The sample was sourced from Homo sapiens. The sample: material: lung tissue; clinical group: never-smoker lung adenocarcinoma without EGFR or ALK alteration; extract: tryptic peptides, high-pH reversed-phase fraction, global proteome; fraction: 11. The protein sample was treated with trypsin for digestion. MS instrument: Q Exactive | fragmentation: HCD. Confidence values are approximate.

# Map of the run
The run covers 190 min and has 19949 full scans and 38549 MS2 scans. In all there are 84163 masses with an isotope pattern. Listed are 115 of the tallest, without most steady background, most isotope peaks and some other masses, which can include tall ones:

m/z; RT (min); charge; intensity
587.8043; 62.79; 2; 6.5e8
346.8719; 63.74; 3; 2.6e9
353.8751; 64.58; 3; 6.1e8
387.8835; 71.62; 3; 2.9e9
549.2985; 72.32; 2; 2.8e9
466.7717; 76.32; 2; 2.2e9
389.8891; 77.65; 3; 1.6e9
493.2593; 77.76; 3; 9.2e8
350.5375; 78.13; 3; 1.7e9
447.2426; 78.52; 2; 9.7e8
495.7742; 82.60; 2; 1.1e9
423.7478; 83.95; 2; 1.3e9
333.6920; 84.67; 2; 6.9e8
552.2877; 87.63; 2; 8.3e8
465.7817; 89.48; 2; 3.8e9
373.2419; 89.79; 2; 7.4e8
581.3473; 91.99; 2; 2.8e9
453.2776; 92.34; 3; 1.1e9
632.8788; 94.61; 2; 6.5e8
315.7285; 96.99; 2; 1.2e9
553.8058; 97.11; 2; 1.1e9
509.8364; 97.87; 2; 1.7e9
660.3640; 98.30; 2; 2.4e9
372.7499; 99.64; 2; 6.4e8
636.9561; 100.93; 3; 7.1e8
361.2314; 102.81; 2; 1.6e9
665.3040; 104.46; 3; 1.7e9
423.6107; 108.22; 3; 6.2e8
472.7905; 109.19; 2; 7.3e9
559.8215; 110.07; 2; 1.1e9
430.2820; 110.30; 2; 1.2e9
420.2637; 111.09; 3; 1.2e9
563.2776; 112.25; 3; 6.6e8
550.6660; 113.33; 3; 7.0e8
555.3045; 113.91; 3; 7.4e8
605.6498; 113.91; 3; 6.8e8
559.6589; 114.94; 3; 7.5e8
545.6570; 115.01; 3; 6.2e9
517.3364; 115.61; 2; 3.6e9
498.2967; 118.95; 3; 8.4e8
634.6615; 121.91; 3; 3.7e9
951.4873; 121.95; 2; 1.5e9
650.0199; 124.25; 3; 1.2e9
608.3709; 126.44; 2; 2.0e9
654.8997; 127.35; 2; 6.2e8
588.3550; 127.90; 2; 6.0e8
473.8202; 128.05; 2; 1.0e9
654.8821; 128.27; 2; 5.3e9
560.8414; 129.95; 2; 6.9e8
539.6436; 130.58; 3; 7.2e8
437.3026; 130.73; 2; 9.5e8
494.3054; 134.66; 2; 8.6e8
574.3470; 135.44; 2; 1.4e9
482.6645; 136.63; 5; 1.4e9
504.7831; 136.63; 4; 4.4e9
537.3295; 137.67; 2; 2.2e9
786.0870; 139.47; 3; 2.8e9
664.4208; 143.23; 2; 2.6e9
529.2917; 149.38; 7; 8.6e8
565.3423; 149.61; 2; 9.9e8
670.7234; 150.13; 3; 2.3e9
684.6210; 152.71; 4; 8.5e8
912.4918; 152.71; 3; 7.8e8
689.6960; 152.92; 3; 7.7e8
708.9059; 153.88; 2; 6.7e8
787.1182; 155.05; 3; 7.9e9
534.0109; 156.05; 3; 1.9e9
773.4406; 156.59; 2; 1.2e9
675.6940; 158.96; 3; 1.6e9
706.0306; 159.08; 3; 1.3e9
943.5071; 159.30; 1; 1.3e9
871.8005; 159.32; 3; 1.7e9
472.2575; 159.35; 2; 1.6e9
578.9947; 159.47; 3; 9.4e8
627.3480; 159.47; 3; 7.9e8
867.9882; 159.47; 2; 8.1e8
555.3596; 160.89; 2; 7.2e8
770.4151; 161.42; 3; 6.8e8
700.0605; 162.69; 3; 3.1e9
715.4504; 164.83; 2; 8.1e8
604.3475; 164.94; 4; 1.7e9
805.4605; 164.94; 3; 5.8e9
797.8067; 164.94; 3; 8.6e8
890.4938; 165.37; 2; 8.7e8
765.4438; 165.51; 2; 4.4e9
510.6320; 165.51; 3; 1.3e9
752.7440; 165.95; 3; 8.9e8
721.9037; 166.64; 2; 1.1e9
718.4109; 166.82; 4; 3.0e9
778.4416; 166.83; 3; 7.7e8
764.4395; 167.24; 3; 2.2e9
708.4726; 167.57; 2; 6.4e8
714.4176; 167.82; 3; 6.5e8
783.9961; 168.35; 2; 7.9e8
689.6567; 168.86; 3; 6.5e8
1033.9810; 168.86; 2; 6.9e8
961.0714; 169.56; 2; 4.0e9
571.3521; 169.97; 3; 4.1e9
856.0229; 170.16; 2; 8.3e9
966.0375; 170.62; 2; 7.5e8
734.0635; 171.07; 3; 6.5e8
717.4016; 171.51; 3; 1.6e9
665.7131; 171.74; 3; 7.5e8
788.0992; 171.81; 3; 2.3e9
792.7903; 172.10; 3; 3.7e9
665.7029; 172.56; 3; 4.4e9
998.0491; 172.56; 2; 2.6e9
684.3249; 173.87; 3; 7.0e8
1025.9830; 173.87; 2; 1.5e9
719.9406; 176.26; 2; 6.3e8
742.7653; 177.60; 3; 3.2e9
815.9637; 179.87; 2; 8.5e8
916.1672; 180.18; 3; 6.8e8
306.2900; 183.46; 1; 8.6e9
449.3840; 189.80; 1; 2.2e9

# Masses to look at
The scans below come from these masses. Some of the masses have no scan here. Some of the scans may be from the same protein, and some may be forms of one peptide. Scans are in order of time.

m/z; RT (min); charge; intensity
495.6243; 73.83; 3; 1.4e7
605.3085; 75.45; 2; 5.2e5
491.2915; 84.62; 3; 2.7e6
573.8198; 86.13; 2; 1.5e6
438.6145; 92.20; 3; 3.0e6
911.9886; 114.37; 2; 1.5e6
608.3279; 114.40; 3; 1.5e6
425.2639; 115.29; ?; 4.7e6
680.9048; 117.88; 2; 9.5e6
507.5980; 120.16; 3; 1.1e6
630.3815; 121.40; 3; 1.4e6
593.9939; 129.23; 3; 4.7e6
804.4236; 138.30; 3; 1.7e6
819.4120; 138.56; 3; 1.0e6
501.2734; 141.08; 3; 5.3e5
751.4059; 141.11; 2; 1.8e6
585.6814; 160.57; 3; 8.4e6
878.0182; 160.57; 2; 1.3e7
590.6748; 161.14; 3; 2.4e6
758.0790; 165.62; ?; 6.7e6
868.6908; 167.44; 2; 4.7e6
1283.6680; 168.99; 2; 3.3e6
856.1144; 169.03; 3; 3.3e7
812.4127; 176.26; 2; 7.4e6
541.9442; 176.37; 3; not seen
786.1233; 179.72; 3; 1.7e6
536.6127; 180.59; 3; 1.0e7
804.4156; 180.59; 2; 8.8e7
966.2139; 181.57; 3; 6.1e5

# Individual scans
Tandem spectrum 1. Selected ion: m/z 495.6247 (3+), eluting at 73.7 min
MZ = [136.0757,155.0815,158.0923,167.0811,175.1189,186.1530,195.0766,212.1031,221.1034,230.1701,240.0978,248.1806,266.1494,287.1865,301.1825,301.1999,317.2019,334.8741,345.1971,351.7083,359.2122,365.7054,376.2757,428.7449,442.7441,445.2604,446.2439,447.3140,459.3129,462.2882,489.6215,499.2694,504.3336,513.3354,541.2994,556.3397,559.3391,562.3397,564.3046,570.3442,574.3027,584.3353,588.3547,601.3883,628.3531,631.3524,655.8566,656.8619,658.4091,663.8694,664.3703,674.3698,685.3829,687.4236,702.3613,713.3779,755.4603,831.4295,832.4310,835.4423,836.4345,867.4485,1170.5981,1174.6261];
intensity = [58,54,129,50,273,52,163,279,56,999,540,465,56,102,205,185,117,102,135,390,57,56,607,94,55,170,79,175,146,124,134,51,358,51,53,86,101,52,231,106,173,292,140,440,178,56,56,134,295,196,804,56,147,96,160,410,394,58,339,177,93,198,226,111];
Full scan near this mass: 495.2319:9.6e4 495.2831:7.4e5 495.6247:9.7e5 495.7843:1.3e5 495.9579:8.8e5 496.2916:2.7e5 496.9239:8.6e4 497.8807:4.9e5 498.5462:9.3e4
Peak labels: 212.1031 is int(GPG), 230.1701 is whole tag, 301.1825 is b3++, 301.1999 is y4++, 317.2019 is b1, 365.7054 is b4++, 376.2757 is y1, 442.7441 is b6++, 445.2604 is b2, 447.3140 is y2, 489.6215 is parent-H2O+++, 504.3336 is y3, 584.3353 is b3-NH3, 601.3883 is y4, 658.4091 is y5, 713.3779 is b4-NH3, 755.4603 is y6, 867.4485 is b6-NH3
Sequence: (tmt)-SQREPGPGAK(tmt) (0.99)
From: Thyroid receptor-interacting protein 6 (TRIP6, Q15654)

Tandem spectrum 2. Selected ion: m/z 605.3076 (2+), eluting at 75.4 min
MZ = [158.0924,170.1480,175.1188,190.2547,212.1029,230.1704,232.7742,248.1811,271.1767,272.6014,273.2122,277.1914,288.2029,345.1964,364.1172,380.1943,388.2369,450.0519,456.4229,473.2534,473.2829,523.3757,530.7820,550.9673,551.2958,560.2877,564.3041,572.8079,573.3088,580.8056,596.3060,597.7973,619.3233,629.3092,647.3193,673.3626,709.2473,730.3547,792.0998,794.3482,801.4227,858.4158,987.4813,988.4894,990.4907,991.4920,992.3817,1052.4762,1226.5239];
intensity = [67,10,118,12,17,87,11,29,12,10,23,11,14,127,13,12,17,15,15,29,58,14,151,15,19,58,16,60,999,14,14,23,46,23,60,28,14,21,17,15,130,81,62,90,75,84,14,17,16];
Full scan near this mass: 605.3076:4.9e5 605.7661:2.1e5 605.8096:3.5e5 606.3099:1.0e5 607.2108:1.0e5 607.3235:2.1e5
Peak labels: 158.0924 is y1-NH3, 175.1188 is y1, 230.1704 is whole tag, 271.1767 is y2-NH3, 288.2029 is y2, 345.1964 is b1, 473.2534 is b2, 560.2877 is b3, 573.3088 is parent-CH4SO++, 596.3060 is parent-H2O++, 619.3233 is a4, 629.3092 is b4-H2O, 647.3193 is b4, 673.3626 is y6-CH4SO, 730.3547 is b5-CH4SO, 794.3482 is b5, 801.4227 is y7-CH4SO, 858.4158 is b6-CH4SO
Sequence: (tmt)-DQSSM(ox)QLR (0.99)
From: Probable phospholipid-transporting ATPase IIA (ATP9A, O75110)

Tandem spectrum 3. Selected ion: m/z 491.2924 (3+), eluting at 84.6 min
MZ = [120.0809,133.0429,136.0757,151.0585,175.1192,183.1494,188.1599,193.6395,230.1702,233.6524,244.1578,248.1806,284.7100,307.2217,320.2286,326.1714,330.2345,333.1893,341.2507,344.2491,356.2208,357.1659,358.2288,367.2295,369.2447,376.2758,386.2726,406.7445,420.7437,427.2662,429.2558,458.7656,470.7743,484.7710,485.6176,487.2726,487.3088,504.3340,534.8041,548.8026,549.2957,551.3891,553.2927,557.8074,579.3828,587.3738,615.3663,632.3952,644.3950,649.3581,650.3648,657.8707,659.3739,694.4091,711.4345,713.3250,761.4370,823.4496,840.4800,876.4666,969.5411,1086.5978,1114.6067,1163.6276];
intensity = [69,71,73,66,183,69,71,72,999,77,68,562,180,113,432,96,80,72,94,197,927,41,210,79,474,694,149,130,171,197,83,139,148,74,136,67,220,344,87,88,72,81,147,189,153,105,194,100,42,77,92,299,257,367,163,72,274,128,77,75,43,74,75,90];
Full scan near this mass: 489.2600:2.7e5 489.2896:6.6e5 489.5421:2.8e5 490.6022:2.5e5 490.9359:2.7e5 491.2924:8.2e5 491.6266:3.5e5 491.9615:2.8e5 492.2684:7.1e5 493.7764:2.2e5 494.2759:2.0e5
Peak labels: 193.6395 is b1++, 230.1702 is whole tag, 233.6524 is b2-NH3++, 244.1578 is y2-NH3++, 326.1714 is int(PLD), 356.2208 is b4++, 376.2758 is y1, 386.2726 is b1, 420.7437 is b5++, 484.7710 is b6++, 485.6176 is parent-NH3+++, 487.3088 is y2-NH3, 504.3340 is y2, 534.8041 is y7-H2O++, 548.8026 is b7++, 579.3828 is b3-NH3, 615.3663 is y3-NH3, 632.3952 is y3, 694.4091 is b4-NH3, 711.4345 is b4, 761.4370 is y4, 823.4496 is b5-NH3, 840.4800 is b5, 876.4666 is y5, 1086.5978 is y7
Sequence: (tmt)-RPLDEQQK(tmt) (0.99)
From: Transforming growth factor-beta receptor-associated protein 1 (TGFBRAP1, Q8WUH2)
Probably mixed in: (tmt)-HGEC(cam)IGPNK(tmt), 3+, precursor 490.60. Ions: 553.2927 is b3, 587.3738 is y3, 644.3950 is y4, 713.3250 is b4

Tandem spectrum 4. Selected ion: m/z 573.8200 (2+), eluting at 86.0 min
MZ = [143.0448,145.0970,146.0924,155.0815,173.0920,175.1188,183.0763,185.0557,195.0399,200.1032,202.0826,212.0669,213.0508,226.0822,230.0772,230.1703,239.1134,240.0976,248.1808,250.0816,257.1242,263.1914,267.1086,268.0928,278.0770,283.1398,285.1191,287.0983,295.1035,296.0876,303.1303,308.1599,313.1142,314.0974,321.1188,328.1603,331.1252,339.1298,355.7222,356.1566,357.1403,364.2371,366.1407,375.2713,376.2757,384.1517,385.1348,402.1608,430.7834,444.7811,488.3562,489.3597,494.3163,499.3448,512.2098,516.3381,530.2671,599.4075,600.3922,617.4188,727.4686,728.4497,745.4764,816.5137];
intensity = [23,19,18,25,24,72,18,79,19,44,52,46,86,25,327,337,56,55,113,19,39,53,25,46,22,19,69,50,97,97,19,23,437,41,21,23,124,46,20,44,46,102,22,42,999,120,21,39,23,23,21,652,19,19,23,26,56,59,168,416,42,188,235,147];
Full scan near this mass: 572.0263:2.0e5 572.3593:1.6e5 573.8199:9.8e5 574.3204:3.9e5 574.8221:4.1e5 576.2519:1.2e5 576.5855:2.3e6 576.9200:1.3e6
Peak labels: 145.0970 is int(TA-CO), 155.0815 is int(TA-H2O), 173.0920 is int(TA), 200.1032 is int(AQ), 202.0826 is a2, 212.0669 is b2-H2O, 213.0508 is b2-NH3, 230.0772 is b2, 230.1703 is whole tag, 257.1242 is int(QQ), 303.1303 is a3, 313.1142 is b3-H2O, 314.0974 is b3-NH3, 328.1603 is int(AQQ), 331.1252 is b3, 376.2757 is y1, 384.1517 is b4-H2O, 385.1348 is b4-NH3, 402.1608 is b4, 489.3597 is y2, 512.2098 is b5-H2O, 599.4075 is y3-H2O, 600.3922 is y3-NH3, 617.4188 is y3, 727.4686 is y4-H2O, 728.4497 is y4-NH3, 745.4764 is y4, 816.5137 is y5
Sequence: DNTAQQIK(tmt) (0.99)
From: Serpin B3 (SERPINB3, P29508)

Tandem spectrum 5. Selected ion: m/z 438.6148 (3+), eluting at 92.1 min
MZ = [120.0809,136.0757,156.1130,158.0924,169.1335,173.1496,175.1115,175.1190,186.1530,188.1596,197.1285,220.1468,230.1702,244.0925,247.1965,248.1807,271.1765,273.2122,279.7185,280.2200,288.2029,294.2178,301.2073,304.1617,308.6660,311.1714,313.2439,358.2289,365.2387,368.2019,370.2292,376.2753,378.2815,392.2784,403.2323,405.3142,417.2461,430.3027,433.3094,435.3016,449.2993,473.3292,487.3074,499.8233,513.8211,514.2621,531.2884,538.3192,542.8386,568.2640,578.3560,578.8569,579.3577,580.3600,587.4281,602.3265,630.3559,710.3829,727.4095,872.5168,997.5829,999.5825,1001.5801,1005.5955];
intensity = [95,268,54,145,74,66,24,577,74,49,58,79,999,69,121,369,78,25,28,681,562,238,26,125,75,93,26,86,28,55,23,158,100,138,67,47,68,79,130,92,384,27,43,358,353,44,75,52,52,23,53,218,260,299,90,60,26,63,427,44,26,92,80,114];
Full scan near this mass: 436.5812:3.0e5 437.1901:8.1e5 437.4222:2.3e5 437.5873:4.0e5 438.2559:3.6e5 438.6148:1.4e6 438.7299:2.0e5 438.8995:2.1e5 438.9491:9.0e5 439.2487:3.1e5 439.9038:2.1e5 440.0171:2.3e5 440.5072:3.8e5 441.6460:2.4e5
Peak labels: 158.0924 is y1-NH3, 175.1190 is y1, 230.1702 is whole tag, 271.1765 is y2-NH3, 288.2029 is y2, 294.2178 is b1++, 311.1714 is int(PVN), 392.2784 is b3++, 417.2461 is y3, 449.2993 is b4++, 513.8211 is b5++, 514.2621 is y4-NH3, 531.2884 is y4, 587.4281 is b1, 630.3559 is y5, 710.3829 is y6-NH3, 727.4095 is y6
Sequence: (tmt)-K(tmt)PVNELR (0.99)
From: Transforming growth factor-beta receptor-associated protein 1 (TGFBRAP1, Q8WUH2)

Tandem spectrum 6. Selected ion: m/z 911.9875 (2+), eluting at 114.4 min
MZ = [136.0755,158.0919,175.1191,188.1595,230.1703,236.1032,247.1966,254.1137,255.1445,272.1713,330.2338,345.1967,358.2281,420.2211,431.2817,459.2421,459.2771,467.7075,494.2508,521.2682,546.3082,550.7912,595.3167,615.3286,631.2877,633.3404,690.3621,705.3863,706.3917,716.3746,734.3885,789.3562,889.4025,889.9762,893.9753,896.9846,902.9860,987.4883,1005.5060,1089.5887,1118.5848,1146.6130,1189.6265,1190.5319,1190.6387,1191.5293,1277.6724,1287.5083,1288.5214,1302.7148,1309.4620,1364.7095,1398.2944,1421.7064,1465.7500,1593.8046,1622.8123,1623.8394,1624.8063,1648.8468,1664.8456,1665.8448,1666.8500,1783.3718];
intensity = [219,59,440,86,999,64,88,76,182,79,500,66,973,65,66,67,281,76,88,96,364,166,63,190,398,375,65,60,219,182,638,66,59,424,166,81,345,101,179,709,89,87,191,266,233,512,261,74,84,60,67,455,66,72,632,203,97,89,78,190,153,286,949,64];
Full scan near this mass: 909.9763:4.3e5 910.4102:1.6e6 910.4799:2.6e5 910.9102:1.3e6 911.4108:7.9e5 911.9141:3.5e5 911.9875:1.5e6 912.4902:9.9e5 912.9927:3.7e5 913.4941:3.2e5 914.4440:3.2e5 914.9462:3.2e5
Peak labels: 158.0919 is y1-NH3, 175.1191 is y1, 230.1703 is whole tag, 330.2338 is a1, 358.2281 is b1, 420.2211 is y4, 431.2817 is a2, 459.2771 is b2, 521.2682 is y5, 546.3082 is b3, 615.3286 is b4-H2O, 633.3404 is b4, 705.3863 is y7, 706.3917 is a5, 716.3746 is b5-H2O, 734.3885 is b5, 902.9860 is parent-H2O++, 987.4883 is b8-H2O, 1005.5060 is b8, 1089.5887 is y11, 1118.5848 is b9, 1189.6265 is b10, 1190.6387 is y12, 1277.6724 is y13, 1302.7148 is b11, 1364.7095 is y14, 1465.7500 is y15, 1648.8468 is b15
Sequence: (tmt)-QTSSTPSSLALTSASR (0.99)
From: Centrosomal protein of 170 kDa (CEP170, Q5SW79)

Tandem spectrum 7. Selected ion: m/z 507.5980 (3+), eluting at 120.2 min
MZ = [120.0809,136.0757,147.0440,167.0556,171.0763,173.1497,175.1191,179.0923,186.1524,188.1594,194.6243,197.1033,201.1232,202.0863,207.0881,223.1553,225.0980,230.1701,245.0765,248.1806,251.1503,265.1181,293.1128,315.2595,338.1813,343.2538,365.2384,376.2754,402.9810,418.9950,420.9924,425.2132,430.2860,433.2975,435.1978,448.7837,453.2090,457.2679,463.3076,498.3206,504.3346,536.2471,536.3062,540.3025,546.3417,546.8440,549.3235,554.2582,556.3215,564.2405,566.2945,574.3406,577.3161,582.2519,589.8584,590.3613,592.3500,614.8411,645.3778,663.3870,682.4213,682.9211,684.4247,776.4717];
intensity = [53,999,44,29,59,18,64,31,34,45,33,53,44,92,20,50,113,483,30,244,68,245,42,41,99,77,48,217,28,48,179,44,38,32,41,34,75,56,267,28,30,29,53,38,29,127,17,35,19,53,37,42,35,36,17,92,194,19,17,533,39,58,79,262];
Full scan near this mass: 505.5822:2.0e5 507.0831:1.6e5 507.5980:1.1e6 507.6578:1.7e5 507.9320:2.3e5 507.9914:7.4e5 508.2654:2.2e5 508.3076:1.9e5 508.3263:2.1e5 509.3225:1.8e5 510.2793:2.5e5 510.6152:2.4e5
Peak labels: no ion series assigned
Sequence: unknown

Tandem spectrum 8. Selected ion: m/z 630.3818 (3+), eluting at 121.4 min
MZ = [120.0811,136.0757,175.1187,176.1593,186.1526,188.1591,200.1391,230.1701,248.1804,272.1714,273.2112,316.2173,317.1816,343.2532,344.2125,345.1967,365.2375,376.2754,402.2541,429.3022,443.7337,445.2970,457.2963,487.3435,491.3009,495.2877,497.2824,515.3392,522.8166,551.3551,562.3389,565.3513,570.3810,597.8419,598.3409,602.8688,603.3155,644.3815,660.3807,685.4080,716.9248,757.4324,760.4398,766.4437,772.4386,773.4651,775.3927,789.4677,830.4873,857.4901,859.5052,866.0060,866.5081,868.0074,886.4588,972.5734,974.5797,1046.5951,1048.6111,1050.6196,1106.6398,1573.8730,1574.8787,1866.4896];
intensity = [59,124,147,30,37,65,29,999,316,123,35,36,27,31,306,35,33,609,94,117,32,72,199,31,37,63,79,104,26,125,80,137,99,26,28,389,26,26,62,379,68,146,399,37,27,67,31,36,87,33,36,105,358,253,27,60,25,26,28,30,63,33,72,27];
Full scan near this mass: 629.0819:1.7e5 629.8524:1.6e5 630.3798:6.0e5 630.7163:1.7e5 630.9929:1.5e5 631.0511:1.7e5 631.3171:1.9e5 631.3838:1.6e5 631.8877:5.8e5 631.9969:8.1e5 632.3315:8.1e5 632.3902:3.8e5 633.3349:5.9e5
Peak labels: 230.1701 is whole tag, 316.2173 is a1, 344.2125 is b1, 376.2754 is y1, 429.3022 is a2, 445.2970 is int(SK(tmt)), 457.2963 is b2, 491.3009 is y2, 562.3389 is y3, 565.3513 is b6++, 570.3810 is b3, 602.8688 is y7++, 660.3807 is y8++, 685.4080 is b4, 716.9248 is y9++, 757.4324 is b10++, 760.4398 is y5, 772.4386 is b5, 773.4651 is y10++
Sequence: (tmt)-NILDSK(tmt)PTAN(deam)K(tmt) (0.99)
From: Coronin-1C (CORO1C, Q9ULV4)

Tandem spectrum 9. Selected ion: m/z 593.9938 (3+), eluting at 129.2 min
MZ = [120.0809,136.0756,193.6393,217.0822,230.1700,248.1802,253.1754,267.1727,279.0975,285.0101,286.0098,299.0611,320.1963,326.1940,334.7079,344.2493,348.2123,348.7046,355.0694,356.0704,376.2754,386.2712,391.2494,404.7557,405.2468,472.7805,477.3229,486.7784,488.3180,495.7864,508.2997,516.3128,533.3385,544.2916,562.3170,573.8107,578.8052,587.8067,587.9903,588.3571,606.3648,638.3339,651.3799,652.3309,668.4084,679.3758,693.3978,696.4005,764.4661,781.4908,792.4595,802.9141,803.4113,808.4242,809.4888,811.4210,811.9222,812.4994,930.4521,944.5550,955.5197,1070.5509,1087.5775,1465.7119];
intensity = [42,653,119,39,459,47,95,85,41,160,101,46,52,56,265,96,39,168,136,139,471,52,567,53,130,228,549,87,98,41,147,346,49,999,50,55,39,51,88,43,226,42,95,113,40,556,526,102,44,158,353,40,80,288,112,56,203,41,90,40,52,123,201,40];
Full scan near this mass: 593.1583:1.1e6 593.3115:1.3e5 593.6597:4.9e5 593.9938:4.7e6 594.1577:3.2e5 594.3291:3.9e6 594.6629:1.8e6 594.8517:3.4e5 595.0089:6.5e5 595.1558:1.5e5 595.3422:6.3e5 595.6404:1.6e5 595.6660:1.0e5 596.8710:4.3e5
Peak labels: 120.0809 is Imm-F, 136.0756 is Imm-Y, 193.6393 is b1++, 217.0822 is int(SE), 230.1700 is whole tag, 267.1727 is b2++, 279.0975 is int(YD), 348.7046 is b3++, 376.2754 is y1, 386.2712 is b1, 405.2468 is b4++, 477.3229 is y2, 486.7784 is b5++, 516.3128 is b2-NH3, 533.3385 is b2, 544.2916 is b6++, 578.8052 is b7-H2O++, 587.8067 is b7++, 587.9903 is parent-H2O+++, 588.3571 is y3-H2O, 606.3648 is y3, 652.3309 is b8++, 668.4084 is a3, 679.3758 is b3-NH3, 693.3978 is y4, 696.4005 is b3, 781.4908 is a4, 792.4595 is b4-NH3, 808.4242 is y5, 809.4888 is b4, 955.5197 is b5-NH3, 1070.5509 is b6-NH3, 1087.5775 is b6
Sequence: (tmt)-RFYLYDSETK(tmt) (0.99)
From: Matrilysin (MMP7, P09237)

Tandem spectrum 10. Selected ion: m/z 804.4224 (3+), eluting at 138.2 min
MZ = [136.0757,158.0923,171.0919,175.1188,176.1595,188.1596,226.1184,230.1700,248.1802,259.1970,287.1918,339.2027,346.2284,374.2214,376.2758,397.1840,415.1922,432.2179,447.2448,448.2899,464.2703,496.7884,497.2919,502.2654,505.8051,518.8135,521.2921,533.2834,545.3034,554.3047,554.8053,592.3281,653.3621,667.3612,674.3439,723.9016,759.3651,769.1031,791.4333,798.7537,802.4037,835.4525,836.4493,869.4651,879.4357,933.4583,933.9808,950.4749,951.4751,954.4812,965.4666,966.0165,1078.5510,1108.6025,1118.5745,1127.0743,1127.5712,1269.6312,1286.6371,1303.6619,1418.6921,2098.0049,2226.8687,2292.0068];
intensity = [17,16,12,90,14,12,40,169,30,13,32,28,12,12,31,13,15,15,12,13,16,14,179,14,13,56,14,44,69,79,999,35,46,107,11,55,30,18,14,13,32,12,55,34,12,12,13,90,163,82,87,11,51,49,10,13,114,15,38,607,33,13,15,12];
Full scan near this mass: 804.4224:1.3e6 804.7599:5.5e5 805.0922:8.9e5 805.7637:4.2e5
Peak labels: 136.0757 is Imm-Y, 158.0923 is y1-NH3, 175.1188 is y1, 226.1184 is int(PQ), 230.1700 is whole tag, 259.1970 is a1, 287.1918 is b1, 339.2027 is int(PQL), 346.2284 is a2, 374.2214 is b2, 415.1922 is y3-NH3, 432.2179 is y3, 497.2919 is b5++, 502.2654 is int(PQLY), 521.2921 is b3, 545.3034 is y4, 554.8053 is b6++, 667.3612 is b8++, 674.3439 is y5, 723.9016 is b9++, 759.3651 is int(PQLYQE), 798.7537 is parent-NH3+++, 802.4037 is y6, 869.4651 is b11++, 933.9808 is b12++, 965.4666 is y7, 1078.5510 is y8, 1108.6025 is b6, 1286.6371 is y10-NH3, 1303.6619 is y10, 1418.6921 is y11
Sequence: (tmt)-GSFK(tmt)DDPQLYQEIQER (0.99)
From: Rho guanine nucleotide exchange factor 16 (ARHGEF16, Q5VV41)

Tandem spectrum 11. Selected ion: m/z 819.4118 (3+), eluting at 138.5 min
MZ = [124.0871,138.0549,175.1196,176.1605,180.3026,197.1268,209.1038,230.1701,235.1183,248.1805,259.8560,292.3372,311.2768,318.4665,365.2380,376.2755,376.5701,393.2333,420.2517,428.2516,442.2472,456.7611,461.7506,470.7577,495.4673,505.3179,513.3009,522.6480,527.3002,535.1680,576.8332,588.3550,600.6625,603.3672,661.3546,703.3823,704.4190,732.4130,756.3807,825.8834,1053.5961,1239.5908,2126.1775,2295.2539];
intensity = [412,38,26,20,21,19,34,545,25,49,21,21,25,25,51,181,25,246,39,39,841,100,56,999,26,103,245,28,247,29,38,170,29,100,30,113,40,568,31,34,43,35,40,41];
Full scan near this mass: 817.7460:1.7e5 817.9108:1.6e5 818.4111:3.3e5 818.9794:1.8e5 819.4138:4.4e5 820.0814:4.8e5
Peak labels: no ion series assigned
Sequence: unknown

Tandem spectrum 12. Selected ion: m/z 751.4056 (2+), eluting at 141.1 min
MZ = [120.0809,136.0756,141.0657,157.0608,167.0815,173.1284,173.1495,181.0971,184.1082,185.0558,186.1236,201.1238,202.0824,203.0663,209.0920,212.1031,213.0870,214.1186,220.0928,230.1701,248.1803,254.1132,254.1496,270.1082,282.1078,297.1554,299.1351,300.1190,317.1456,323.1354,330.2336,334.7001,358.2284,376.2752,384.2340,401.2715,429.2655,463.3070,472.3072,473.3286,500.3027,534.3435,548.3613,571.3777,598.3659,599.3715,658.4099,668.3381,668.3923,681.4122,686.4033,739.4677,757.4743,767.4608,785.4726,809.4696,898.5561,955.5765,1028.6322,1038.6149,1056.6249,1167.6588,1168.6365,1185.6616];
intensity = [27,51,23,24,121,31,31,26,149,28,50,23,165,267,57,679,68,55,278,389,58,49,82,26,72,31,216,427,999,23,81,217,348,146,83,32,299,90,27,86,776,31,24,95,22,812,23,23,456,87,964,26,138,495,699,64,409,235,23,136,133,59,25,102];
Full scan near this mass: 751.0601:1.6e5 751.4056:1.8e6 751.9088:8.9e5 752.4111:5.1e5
Peak labels: 184.1082 is int(PN-CO), 202.0824 is y2-H2O, 203.0663 is y2-NH3, 212.1031 is int(PN), 220.0928 is y2, 230.1701 is whole tag, 299.1351 is y3-H2O, 300.1190 is y3-NH3, 317.1456 is y3, 330.2336 is a1, 358.2284 is b1, 401.2715 is a2, 429.2655 is b2, 472.3072 is a3, 500.3027 is b3, 571.3777 is a4, 599.3715 is b4, 658.4099 is a5, 668.3923 is b5-H2O, 686.4033 is b5, 757.4743 is a6, 767.4608 is b6-H2O, 785.4726 is b6, 898.5561 is b7, 955.5765 is b8, 1028.6322 is a9, 1038.6149 is b9-H2O, 1056.6249 is b9, 1167.6588 is b10-H2O, 1168.6365 is b10-NH3, 1185.6616 is b10
Sequence: (tmt)-QAAVSVLGTEPNS (0.99)
From: Protoporphyrinogen oxidase (PPOX, P50336)

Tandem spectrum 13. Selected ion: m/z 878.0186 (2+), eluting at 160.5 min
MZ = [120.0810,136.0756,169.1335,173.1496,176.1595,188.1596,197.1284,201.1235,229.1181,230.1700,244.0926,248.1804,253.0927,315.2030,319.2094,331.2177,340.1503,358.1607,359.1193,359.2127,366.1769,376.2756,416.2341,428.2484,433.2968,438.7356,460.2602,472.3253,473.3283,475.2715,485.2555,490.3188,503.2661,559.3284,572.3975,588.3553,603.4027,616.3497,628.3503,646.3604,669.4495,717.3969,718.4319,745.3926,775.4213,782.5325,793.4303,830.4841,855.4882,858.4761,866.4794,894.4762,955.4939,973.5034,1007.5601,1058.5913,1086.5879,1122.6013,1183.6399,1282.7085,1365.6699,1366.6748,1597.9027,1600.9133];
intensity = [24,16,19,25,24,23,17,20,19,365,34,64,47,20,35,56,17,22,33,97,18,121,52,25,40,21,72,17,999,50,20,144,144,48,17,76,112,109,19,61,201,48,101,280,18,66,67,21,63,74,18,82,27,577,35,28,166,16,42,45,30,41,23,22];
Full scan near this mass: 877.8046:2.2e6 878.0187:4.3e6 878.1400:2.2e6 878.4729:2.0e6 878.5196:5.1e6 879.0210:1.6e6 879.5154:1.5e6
Peak labels: 169.1335 is int(PV-CO), 197.1284 is int(PV), 201.1235 is int(SI), 229.1181 is int(ID), 230.1700 is whole tag, 331.2177 is a1, 340.1503 is int(EID-H2O), 358.1607 is int(EID), 359.2127 is b1, 376.2756 is y1, 416.2341 is b2, 473.3283 is y2, 475.2715 is a3, 485.2555 is b3-H2O, 503.2661 is b3, 572.3975 is y3, 588.3553 is a4, 616.3497 is b4, 669.4495 is y4, 717.3969 is a5, 745.3926 is b5, 782.5325 is y5, 830.4841 is a6, 858.4761 is b6, 955.4939 is b7-H2O, 973.5034 is b7, 1058.5913 is a8, 1086.5879 is b8, 1183.6399 is b9, 1282.7085 is b10
Sequence: (tmt)-EGSIEIDIPVPK(tmt) (0.99)
From: Methylcrotonoyl-CoA carboxylase subunit alpha, mitochondrial (MCCC1, Q96RQ3)

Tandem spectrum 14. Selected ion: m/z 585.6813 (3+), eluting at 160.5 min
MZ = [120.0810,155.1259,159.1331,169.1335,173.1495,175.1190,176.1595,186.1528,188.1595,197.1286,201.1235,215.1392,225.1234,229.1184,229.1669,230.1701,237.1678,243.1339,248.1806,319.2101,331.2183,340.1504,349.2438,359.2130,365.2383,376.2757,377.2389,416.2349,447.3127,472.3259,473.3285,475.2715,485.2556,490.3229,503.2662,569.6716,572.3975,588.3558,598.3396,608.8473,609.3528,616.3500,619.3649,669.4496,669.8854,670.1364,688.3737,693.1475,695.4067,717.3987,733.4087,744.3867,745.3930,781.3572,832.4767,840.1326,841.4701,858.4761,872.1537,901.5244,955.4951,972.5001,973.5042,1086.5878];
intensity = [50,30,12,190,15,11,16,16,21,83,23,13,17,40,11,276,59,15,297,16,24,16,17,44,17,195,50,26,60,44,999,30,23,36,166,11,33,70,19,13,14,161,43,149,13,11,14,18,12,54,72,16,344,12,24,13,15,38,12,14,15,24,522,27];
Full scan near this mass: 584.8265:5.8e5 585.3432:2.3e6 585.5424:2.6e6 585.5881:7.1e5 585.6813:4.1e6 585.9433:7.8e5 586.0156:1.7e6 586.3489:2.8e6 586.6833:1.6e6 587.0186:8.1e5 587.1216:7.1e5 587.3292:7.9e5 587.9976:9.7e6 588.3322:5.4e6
Same neutral mass as scan 13, at another charge and at about the same time. Recurring here: that scan's b5, b6, b7, b8, y1, y2, y3 and y4.
Peak labels: 169.1335 is int(PV-CO), 197.1286 is int(PV), 201.1235 is int(SI), 215.1392 is int(IE-CO), 225.1234 is int(IE-H2O), 229.1184 is int(ID), 230.1701 is whole tag, 237.1678 is y2++, 243.1339 is int(IE), 331.2183 is a1, 359.2130 is b1, 376.2757 is y1, 416.2349 is b2, 473.3285 is y2, 475.2715 is a3, 485.2556 is b3-H2O, 503.2662 is b3, 572.3975 is y3, 588.3558 is a4, 598.3396 is b4-H2O, 616.3500 is b4, 669.4496 is y4, 717.3987 is a5, 745.3930 is b5, 858.4761 is b6, 955.4951 is b7-H2O, 973.5042 is b7, 1086.5878 is b8
Sequence: (tmt)-EGSIEIDIPVPK(tmt) (0.99)
From: Methylcrotonoyl-CoA carboxylase subunit alpha, mitochondrial (MCCC1, Q96RQ3)

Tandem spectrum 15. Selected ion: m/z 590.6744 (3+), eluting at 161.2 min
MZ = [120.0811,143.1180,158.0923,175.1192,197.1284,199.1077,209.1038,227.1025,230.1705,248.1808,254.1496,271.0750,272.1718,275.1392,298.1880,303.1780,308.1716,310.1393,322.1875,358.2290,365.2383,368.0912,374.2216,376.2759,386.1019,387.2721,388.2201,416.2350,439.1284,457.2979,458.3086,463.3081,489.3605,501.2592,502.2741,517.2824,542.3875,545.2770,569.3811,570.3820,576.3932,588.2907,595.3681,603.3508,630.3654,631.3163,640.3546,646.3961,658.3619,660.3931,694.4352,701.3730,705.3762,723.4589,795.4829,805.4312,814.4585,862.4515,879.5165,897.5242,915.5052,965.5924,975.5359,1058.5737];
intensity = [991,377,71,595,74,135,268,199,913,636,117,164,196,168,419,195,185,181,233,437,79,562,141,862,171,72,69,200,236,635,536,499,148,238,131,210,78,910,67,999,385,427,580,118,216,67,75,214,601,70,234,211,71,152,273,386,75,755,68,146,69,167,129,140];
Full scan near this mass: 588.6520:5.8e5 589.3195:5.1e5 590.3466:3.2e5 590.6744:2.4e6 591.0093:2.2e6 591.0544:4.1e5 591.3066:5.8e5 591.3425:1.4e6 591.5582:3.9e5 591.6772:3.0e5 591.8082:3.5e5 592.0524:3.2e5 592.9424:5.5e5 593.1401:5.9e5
Peak labels: 120.0811 is Imm-F, 158.0923 is y1-NH3, 175.1192 is y1, 230.1705 is whole tag, 298.1880 is y5++, 308.1716 is int(VHA), 387.2721 is y3, 416.2350 is b2, 458.3086 is y4, 517.2824 is a3, 545.2770 is b3, 595.3681 is y5, 630.3654 is a4, 640.3546 is b4-H2O, 658.3619 is b4, 694.4352 is y6, 795.4829 is y7, 805.4312 is b5, 862.4515 is b6, 965.5924 is y9, 975.5359 is b7, 1058.5737 is b8-H2O
Sequence: (tmt)-GEELFGLTVHAVLR (0.99)
From: Histone-lysine N-methyltransferase 2D (KMT2D, O14686)

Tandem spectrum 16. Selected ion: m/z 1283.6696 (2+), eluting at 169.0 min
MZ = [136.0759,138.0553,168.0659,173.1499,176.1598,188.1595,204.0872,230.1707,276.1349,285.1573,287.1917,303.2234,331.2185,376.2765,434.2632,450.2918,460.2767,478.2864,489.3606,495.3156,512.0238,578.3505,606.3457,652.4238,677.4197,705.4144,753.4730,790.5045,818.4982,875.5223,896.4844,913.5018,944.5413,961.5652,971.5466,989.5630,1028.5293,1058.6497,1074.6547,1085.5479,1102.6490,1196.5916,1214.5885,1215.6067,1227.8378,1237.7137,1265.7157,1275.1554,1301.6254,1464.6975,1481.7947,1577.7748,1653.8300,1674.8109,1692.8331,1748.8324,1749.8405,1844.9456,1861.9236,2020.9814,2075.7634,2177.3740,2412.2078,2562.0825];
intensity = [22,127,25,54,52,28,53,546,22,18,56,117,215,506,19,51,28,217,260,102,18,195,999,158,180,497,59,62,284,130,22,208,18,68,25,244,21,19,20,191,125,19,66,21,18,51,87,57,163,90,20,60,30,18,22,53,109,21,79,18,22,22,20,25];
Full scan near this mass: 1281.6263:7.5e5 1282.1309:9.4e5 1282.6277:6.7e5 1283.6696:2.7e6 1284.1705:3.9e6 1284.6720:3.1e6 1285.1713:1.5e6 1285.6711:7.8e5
Peak labels: 136.0759 is Imm-Y, 230.1707 is whole tag, 276.1349 is int(FQ), 285.1573 is int(LGN), 303.2234 is a1, 331.2185 is b1, 376.2765 is y1, 450.2918 is a2, 460.2767 is b2-H2O, 478.2864 is b2, 489.3606 is y2, 578.3505 is a3, 606.3457 is b3, 652.4238 is y3, 677.4197 is a4, 705.4144 is b4, 753.4730 is y4, 790.5045 is a5, 818.4982 is b5, 875.5223 is b6, 896.4844 is y5-NH3, 913.5018 is y5, 961.5652 is a7, 971.5466 is b7-H2O, 989.5630 is b7, 1028.5293 is y6, 1074.6547 is a8, 1085.5479 is y7, 1102.6490 is b8, 1196.5916 is y8-H2O, 1214.5885 is y8, 1237.7137 is a9, 1265.7157 is b9, 1275.1554 is parent-NH3++, 1301.6254 is y9, 1464.6975 is y10, 1481.7947 is b11, 1577.7748 is y11, 1653.8300 is b13, 1748.8324 is y13, 1749.8405 is y13 isotope, 1861.9236 is y14
Sequence: (tmt)-TFQVLGNLYSEGDC(cam)TYLK(tmt) (0.99)
From: Methylcrotonoyl-CoA carboxylase subunit alpha, mitochondrial (MCCC1, Q96RQ3)

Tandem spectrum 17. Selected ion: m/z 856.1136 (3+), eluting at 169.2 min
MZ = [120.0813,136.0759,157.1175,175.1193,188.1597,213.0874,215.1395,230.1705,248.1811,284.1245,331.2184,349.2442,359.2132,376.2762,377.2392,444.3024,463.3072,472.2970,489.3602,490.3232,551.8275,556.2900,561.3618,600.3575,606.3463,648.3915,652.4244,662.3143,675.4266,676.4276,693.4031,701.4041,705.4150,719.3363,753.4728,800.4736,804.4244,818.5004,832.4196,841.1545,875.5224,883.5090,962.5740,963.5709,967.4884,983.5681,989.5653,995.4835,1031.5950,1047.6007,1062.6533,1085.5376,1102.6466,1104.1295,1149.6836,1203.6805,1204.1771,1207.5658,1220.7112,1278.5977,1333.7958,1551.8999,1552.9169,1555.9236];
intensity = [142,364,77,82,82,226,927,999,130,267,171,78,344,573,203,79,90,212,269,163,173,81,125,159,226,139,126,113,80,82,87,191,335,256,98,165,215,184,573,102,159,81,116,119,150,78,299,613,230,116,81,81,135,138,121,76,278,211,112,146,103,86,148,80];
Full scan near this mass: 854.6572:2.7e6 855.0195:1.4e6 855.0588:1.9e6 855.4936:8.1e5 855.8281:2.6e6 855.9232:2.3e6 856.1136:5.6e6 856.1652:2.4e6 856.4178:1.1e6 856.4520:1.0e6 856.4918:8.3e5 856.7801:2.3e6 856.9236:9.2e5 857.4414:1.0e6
The same neutral mass as scan 16, at another charge and at about the same time. Shared peaks include that scan's b5, b6, b7, b8, y1, y2, y3 and y4.
Peak labels: 120.0813 is Imm-F, 136.0759 is Imm-Y, 230.1705 is whole tag, 331.2184 is b1, 376.2762 is y1, 377.2392 is y4++, 489.3602 is y2, 606.3463 is b3, 652.4244 is y3, 705.4150 is b4, 753.4728 is y4, 818.5004 is b5, 875.5224 is b6, 989.5653 is b7, 1102.6466 is b8
Sequence: (tmt)-TFQVLGNLYSEGDC(cam)TYLK(tmt) (0.99)
From: Methylcrotonoyl-CoA carboxylase subunit alpha, mitochondrial (MCCC1, Q96RQ3)

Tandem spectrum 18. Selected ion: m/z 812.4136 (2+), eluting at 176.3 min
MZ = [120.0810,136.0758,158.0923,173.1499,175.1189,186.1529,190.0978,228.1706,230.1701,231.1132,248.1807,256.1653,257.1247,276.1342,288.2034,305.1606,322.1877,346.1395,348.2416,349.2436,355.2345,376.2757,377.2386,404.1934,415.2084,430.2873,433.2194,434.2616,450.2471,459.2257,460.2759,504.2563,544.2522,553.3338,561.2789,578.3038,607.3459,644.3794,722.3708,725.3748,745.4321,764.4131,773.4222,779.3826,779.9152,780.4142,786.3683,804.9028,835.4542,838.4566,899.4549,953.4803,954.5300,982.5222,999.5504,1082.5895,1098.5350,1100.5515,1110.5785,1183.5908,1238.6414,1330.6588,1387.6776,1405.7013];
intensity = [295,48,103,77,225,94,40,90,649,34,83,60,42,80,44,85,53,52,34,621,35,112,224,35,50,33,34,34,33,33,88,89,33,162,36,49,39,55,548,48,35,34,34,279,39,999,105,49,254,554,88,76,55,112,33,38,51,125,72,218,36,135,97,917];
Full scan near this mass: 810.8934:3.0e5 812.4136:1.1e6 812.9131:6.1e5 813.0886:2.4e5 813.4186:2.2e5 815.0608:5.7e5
Peak labels: 120.0810 is Imm-F, 158.0923 is y1-NH3, 175.1189 is y1, 230.1701 is whole tag, 305.1606 is y2-NH3, 322.1877 is y2, 349.2436 is a1, 377.2386 is b1, 404.1934 is int(FQQ), 433.2194 is y3-NH3, 450.2471 is y3, 460.2759 is b2-CH4SO, 561.2789 is y4-NH3, 578.3038 is y4, 607.3459 is b3-CH4SO, 722.3708 is b4-CH4SO, 725.3748 is y5, 780.4142 is parent-CH4SO++, 786.3683 is b4, 835.4542 is b5-CH4SO, 838.4566 is y6, 899.4549 is b5, 953.4803 is y7, 982.5222 is b6-CH4SO, 1100.5515 is y8, 1110.5785 is b7-CH4SO, 1183.5908 is y9-CH4SO, 1238.6414 is b8-CH4SO
Sequence: (tmt)-FM(ox)FDLFQQFR (0.99)
From: Serpin B3 (SERPINB3, P29508) (or a close relative)

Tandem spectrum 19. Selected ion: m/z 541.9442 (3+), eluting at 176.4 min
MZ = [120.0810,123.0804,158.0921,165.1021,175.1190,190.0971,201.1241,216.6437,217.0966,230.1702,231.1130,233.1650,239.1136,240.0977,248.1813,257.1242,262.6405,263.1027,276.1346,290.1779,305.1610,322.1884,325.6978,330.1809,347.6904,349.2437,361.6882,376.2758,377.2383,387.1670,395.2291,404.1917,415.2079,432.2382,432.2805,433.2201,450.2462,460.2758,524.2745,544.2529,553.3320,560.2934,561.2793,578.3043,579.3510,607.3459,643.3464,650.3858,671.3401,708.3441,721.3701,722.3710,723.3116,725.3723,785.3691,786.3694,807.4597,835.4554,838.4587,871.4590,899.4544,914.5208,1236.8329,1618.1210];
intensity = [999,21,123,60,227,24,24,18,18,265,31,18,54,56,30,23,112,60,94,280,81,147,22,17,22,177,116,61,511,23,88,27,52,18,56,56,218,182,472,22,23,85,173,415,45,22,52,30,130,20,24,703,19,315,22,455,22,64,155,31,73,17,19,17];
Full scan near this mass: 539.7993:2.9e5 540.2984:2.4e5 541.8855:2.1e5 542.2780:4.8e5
Same neutral mass as scan 18, at another charge and at about the same time. Shared peaks include scan 18's b4, b5, y1, y2, y3, y4, y5 and y6.
Peak labels: 120.0810 is Imm-F, 158.0921 is y1-NH3, 175.1190 is y1, 230.1702 is whole tag, 257.1242 is int(QQ), 263.1027 is int(FD), 276.1346 is int(FQ), 305.1610 is y2-NH3, 322.1884 is y2, 349.2437 is a1, 377.2383 is b1, 404.1917 is int(FQQ), 432.2382 is y3-H2O, 433.2201 is y3-NH3, 450.2462 is y3, 460.2758 is b2-CH4SO, 524.2745 is b2, 560.2934 is y4-H2O, 561.2793 is y4-NH3, 578.3043 is y4, 607.3459 is b3-CH4SO, 643.3464 is a3, 671.3401 is b3, 708.3441 is y5-NH3, 722.3710 is b4-CH4SO, 725.3723 is y5, 786.3694 is b4, 835.4554 is b5-CH4SO, 838.4587 is y6, 871.4590 is a5, 899.4544 is b5
Sequence: (tmt)-FM(ox)FDLFQQFR (0.99)
From: Serpin B3 (SERPINB3, P29508) (or a close relative)

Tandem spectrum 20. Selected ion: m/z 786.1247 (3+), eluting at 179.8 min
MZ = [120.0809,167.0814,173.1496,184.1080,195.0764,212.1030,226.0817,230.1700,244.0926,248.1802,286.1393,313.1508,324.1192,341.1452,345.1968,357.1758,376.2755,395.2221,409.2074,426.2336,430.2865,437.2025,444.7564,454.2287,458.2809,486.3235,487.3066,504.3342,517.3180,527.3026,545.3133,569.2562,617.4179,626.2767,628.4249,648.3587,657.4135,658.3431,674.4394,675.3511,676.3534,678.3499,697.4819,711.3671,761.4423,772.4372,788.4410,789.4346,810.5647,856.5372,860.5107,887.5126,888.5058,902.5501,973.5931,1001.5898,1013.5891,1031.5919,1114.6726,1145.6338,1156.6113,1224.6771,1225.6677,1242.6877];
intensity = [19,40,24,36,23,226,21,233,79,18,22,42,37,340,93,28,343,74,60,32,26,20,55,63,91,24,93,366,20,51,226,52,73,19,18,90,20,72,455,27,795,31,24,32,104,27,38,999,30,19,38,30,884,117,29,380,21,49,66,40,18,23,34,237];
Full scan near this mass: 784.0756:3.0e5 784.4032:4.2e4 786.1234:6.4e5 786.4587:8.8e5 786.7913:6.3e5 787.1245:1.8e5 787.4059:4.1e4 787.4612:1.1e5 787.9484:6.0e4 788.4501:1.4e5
Peak labels: 184.1080 is int(PN-CO), 212.1030 is int(PN), 226.0817 is int(NE-H2O), 230.1700 is whole tag, 244.0926 is int(NE), 286.1393 is int(IDG), 341.1452 is int(PNE), 345.1968 is b1, 357.1758 is int(NEI), 376.2755 is y1, 430.2865 is a2, 454.2287 is int(LPNE), 458.2809 is b2, 486.3235 is y2-H2O, 487.3066 is y2-NH3, 504.3342 is y2, 517.3180 is a3, 527.3026 is b3-H2O, 545.3133 is b3, 569.2562 is int(PNEID), 617.4179 is y3, 626.2767 is int(PNEIDG), 648.3587 is a4, 657.4135 is y4-NH3, 658.3431 is b4-H2O, 674.4394 is y4, 676.3534 is b4, 761.4423 is a5, 772.4372 is y5-NH3, 789.4346 is b5, 860.5107 is a6, 888.5058 is b6, 902.5501 is y6, 973.5931 is a7, 1001.5898 is b7, 1013.5891 is y7-H2O, 1031.5919 is y7, 1114.6726 is b8, 1145.6338 is y8, 1224.6771 is y9-H2O, 1225.6677 is y9-NH3, 1242.6877 is y9
Sequence: (tmt)-DLSMIVLLPNEIDGLQK(tmt) (0.99)
From: Serpin B3 (SERPINB3, P29508) (or a close relative)

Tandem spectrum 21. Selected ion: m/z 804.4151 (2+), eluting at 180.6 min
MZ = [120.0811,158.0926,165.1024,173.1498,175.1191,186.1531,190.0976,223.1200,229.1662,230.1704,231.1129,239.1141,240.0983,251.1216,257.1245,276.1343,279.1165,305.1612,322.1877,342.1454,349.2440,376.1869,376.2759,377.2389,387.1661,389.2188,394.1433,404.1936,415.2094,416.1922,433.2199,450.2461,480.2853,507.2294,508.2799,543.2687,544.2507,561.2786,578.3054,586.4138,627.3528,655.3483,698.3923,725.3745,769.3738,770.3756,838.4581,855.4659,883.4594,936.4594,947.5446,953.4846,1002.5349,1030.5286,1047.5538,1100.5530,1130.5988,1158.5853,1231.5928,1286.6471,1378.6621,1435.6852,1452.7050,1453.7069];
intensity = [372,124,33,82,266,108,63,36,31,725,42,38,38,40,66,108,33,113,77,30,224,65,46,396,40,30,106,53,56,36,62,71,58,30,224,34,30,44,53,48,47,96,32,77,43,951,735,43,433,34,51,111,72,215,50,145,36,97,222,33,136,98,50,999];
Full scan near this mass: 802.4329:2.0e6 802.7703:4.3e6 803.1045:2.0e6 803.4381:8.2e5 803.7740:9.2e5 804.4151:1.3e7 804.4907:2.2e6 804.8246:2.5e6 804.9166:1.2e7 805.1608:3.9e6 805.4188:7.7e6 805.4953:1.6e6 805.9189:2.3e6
Against scan 19, the neutral mass is about 16.00 Da lighter. The peaks in common include that scan's b1, y1, y2, y3, y4, y5 and y6. Shifted by that mass: that scan's b2 to 508.2799, b3 to 655.3483, b4 to 770.3756, b5 to 883.4594.
Peak labels: 120.0811 is Imm-F, 158.0926 is y1-NH3, 175.1191 is y1, 230.1704 is whole tag, 251.1216 is int(MF-CO), 257.1245 is int(QQ), 276.1343 is int(FQ), 279.1165 is int(MF), 305.1612 is y2-NH3, 322.1877 is y2, 349.2440 is a1, 376.1869 is int(FDL), 377.2389 is b1, 389.2188 is int(LFQ), 394.1433 is int(MFD), 404.1936 is int(FQQ), 433.2199 is y3-NH3, 450.2461 is y3, 480.2853 is a2, 507.2294 is int(MFDL), 508.2799 is b2, 561.2786 is y4-NH3, 578.3054 is y4, 627.3528 is a3, 655.3483 is b3, 725.3745 is y5, 770.3756 is b4, 838.4581 is y6, 855.4659 is a5, 883.4594 is b5, 936.4594 is y7-NH3, 953.4846 is y7, 1002.5349 is a6, 1030.5286 is b6, 1100.5530 is y8, 1130.5988 is a7, 1158.5853 is b7, 1231.5928 is y9, 1286.6471 is b8
Sequence: (tmt)-FMFDLFQQFR (0.99)
From: Serpin B3 (SERPINB3, P29508) (or a close relative)

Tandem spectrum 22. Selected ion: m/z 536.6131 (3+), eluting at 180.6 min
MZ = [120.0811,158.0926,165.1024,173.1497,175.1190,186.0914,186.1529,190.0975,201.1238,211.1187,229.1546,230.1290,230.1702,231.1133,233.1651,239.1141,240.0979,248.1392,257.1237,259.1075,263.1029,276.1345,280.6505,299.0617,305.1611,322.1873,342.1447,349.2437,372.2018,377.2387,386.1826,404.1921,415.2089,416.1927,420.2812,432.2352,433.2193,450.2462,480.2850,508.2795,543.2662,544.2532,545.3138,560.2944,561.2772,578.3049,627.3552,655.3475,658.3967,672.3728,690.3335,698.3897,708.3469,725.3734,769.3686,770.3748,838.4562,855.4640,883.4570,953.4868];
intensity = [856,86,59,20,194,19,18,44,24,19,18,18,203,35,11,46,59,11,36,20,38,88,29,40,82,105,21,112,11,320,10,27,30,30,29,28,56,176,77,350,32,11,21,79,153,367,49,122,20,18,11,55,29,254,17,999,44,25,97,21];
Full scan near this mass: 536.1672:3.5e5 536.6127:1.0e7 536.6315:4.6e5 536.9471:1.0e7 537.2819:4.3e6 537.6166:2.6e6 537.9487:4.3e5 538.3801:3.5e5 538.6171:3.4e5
Same neutral mass as scan 21, in a different charge state and at about the same time. Shared peaks include scan 21's b5, y1, y2, y3, y4, y5, y6 and y7.
Peak labels: 120.0811 is Imm-F, 158.0926 is y1-NH3, 175.1190 is y1, 230.1702 is whole tag, 248.1392 is int(FQ-CO), 257.1237 is int(QQ), 263.1029 is int(FD), 276.1345 is int(FQ), 305.1611 is y2-NH3, 322.1873 is y2, 349.2437 is a1, 377.2387 is b1, 404.1921 is int(FQQ), 432.2352 is y3-H2O, 433.2193 is y3-NH3, 450.2462 is y3, 480.2850 is a2, 508.2795 is b2, 560.2944 is y4-H2O, 561.2772 is y4-NH3, 578.3049 is y4, 627.3552 is a3, 655.3475 is b3, 708.3469 is y5-NH3, 725.3734 is y5, 770.3748 is b4, 838.4562 is y6, 855.4640 is a5, 883.4570 is b5, 953.4868 is y7
Sequence: (tmt)-FMFDLFQQFR (0.99)
From: Serpin B3 (SERPINB3, P29508) (or a close relative)

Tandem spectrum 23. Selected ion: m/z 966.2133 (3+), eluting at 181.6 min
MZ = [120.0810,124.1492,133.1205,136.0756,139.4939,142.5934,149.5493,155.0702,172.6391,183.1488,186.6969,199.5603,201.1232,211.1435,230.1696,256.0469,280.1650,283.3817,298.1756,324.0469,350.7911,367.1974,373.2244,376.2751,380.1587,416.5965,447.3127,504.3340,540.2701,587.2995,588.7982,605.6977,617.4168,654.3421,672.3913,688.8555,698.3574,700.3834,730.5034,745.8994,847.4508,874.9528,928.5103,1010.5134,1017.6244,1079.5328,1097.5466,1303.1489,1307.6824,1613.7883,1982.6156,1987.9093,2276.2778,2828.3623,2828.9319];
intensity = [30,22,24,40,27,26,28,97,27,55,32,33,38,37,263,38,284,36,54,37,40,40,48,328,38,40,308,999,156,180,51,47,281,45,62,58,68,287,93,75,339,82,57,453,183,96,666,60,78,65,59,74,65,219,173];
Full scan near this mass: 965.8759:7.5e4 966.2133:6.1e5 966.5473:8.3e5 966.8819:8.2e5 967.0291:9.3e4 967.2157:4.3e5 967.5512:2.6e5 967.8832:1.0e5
Peak labels: 120.0810 is Imm-F, 136.0756 is Imm-Y, 183.1488 is int(PI-CO), 201.1232 is int(IS), 211.1435 is int(PI), 230.1696 is whole tag, 280.1650 is int(SPI-H2O), 298.1756 is int(SPI), 376.2751 is y1, 447.3127 is y2, 504.3340 is y3, 587.2995 is b3, 617.4168 is y4, 672.3913 is a4, 700.3834 is b4, 730.5034 is y5, 847.4508 is b5, 1010.5134 is b6, 1017.6244 is y8, 1079.5328 is b7-H2O, 1097.5466 is b7, 1307.6824 is b9
Sequence: (tmt)-ENNIFYSPISITSALGMVLLGAK(tmt) (0.99)
From: Serpin B3 (SERPINB3, P29508) (or a close relative)

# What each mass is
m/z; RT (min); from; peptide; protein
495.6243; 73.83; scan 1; (tmt)-SQREPGPGAK(tmt); TRIP6
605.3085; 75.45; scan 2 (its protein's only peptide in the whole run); (tmt)-DQSSM(ox)QLR; ATP9A (rests on one peptide)
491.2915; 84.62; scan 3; (tmt)-RPLDEQQK(tmt); TGFBRAP1
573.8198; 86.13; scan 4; DNTAQQIK(tmt); SERPINB3
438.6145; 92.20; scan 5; (tmt)-K(tmt)PVNELR; TGFBRAP1
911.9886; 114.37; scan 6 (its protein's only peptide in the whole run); (tmt)-QTSSTPSSLALTSASR; CEP170 (rests on one peptide)
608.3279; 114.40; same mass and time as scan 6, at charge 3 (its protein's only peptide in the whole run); (tmt)-QTSSTPSSLALTSASR; CEP170 (rests on one peptide)
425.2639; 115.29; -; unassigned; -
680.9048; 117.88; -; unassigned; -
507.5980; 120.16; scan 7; unassigned; -
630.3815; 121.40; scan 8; (tmt)-NILDSK(tmt)PTAN(deam)K(tmt); CORO1C
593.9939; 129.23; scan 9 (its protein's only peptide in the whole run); (tmt)-RFYLYDSETK(tmt); MMP7 (rests on one peptide)
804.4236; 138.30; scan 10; (tmt)-GSFK(tmt)DDPQLYQEIQER; ARHGEF16
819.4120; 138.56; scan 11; unassigned; -
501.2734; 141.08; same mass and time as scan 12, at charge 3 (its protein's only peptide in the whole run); (tmt)-QAAVSVLGTEPNS; PPOX (rests on one peptide)
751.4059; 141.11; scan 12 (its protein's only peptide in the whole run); (tmt)-QAAVSVLGTEPNS; PPOX (rests on one peptide)
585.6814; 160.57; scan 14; (tmt)-EGSIEIDIPVPK(tmt); MCCC1
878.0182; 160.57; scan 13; (tmt)-EGSIEIDIPVPK(tmt); MCCC1
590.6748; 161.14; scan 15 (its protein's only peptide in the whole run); (tmt)-GEELFGLTVHAVLR; KMT2D (rests on one peptide)
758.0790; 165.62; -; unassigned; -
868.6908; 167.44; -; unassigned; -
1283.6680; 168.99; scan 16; (tmt)-TFQVLGNLYSEGDC(cam)TYLK(tmt); MCCC1
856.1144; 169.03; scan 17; (tmt)-TFQVLGNLYSEGDC(cam)TYLK(tmt); MCCC1
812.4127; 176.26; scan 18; (tmt)-FM(ox)FDLFQQFR; SERPINB3 (or a close relative)
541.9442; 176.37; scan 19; (tmt)-FM(ox)FDLFQQFR; SERPINB3 (or a close relative)
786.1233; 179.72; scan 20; (tmt)-DLSMIVLLPNEIDGLQK(tmt); SERPINB3 (or a close relative)
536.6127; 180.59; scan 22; (tmt)-FMFDLFQQFR; SERPINB3 (or a close relative)
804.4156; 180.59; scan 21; (tmt)-FMFDLFQQFR; SERPINB3 (or a close relative)
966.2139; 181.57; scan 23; (tmt)-ENNIFYSPISITSALGMVLLGAK(tmt); SERPINB3 (or a close relative)

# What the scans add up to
- Scans 3 and 5: 2 peptides of Transforming growth factor-beta receptor-associated protein 1 (TGFBRAP1, Q8WUH2). These scans cover residues 77-83 and 564-571 of its 860 residues.
- Scans 4, 18, 19, 20, 21, 22 and 23: 4 peptides of Serpin B3 (SERPINB3, P29508). These scans cover residues 11-20, 24-54 and 240-256 of its 390 residues. 3 of the peptides could also come from a close relative.
- Scans 13, 14, 16 and 17: 2 peptides of Methylcrotonoyl-CoA carboxylase subunit alpha, mitochondrial (MCCC1, Q96RQ3). These scans cover residues 582-599 and 624-635 of its 725 residues.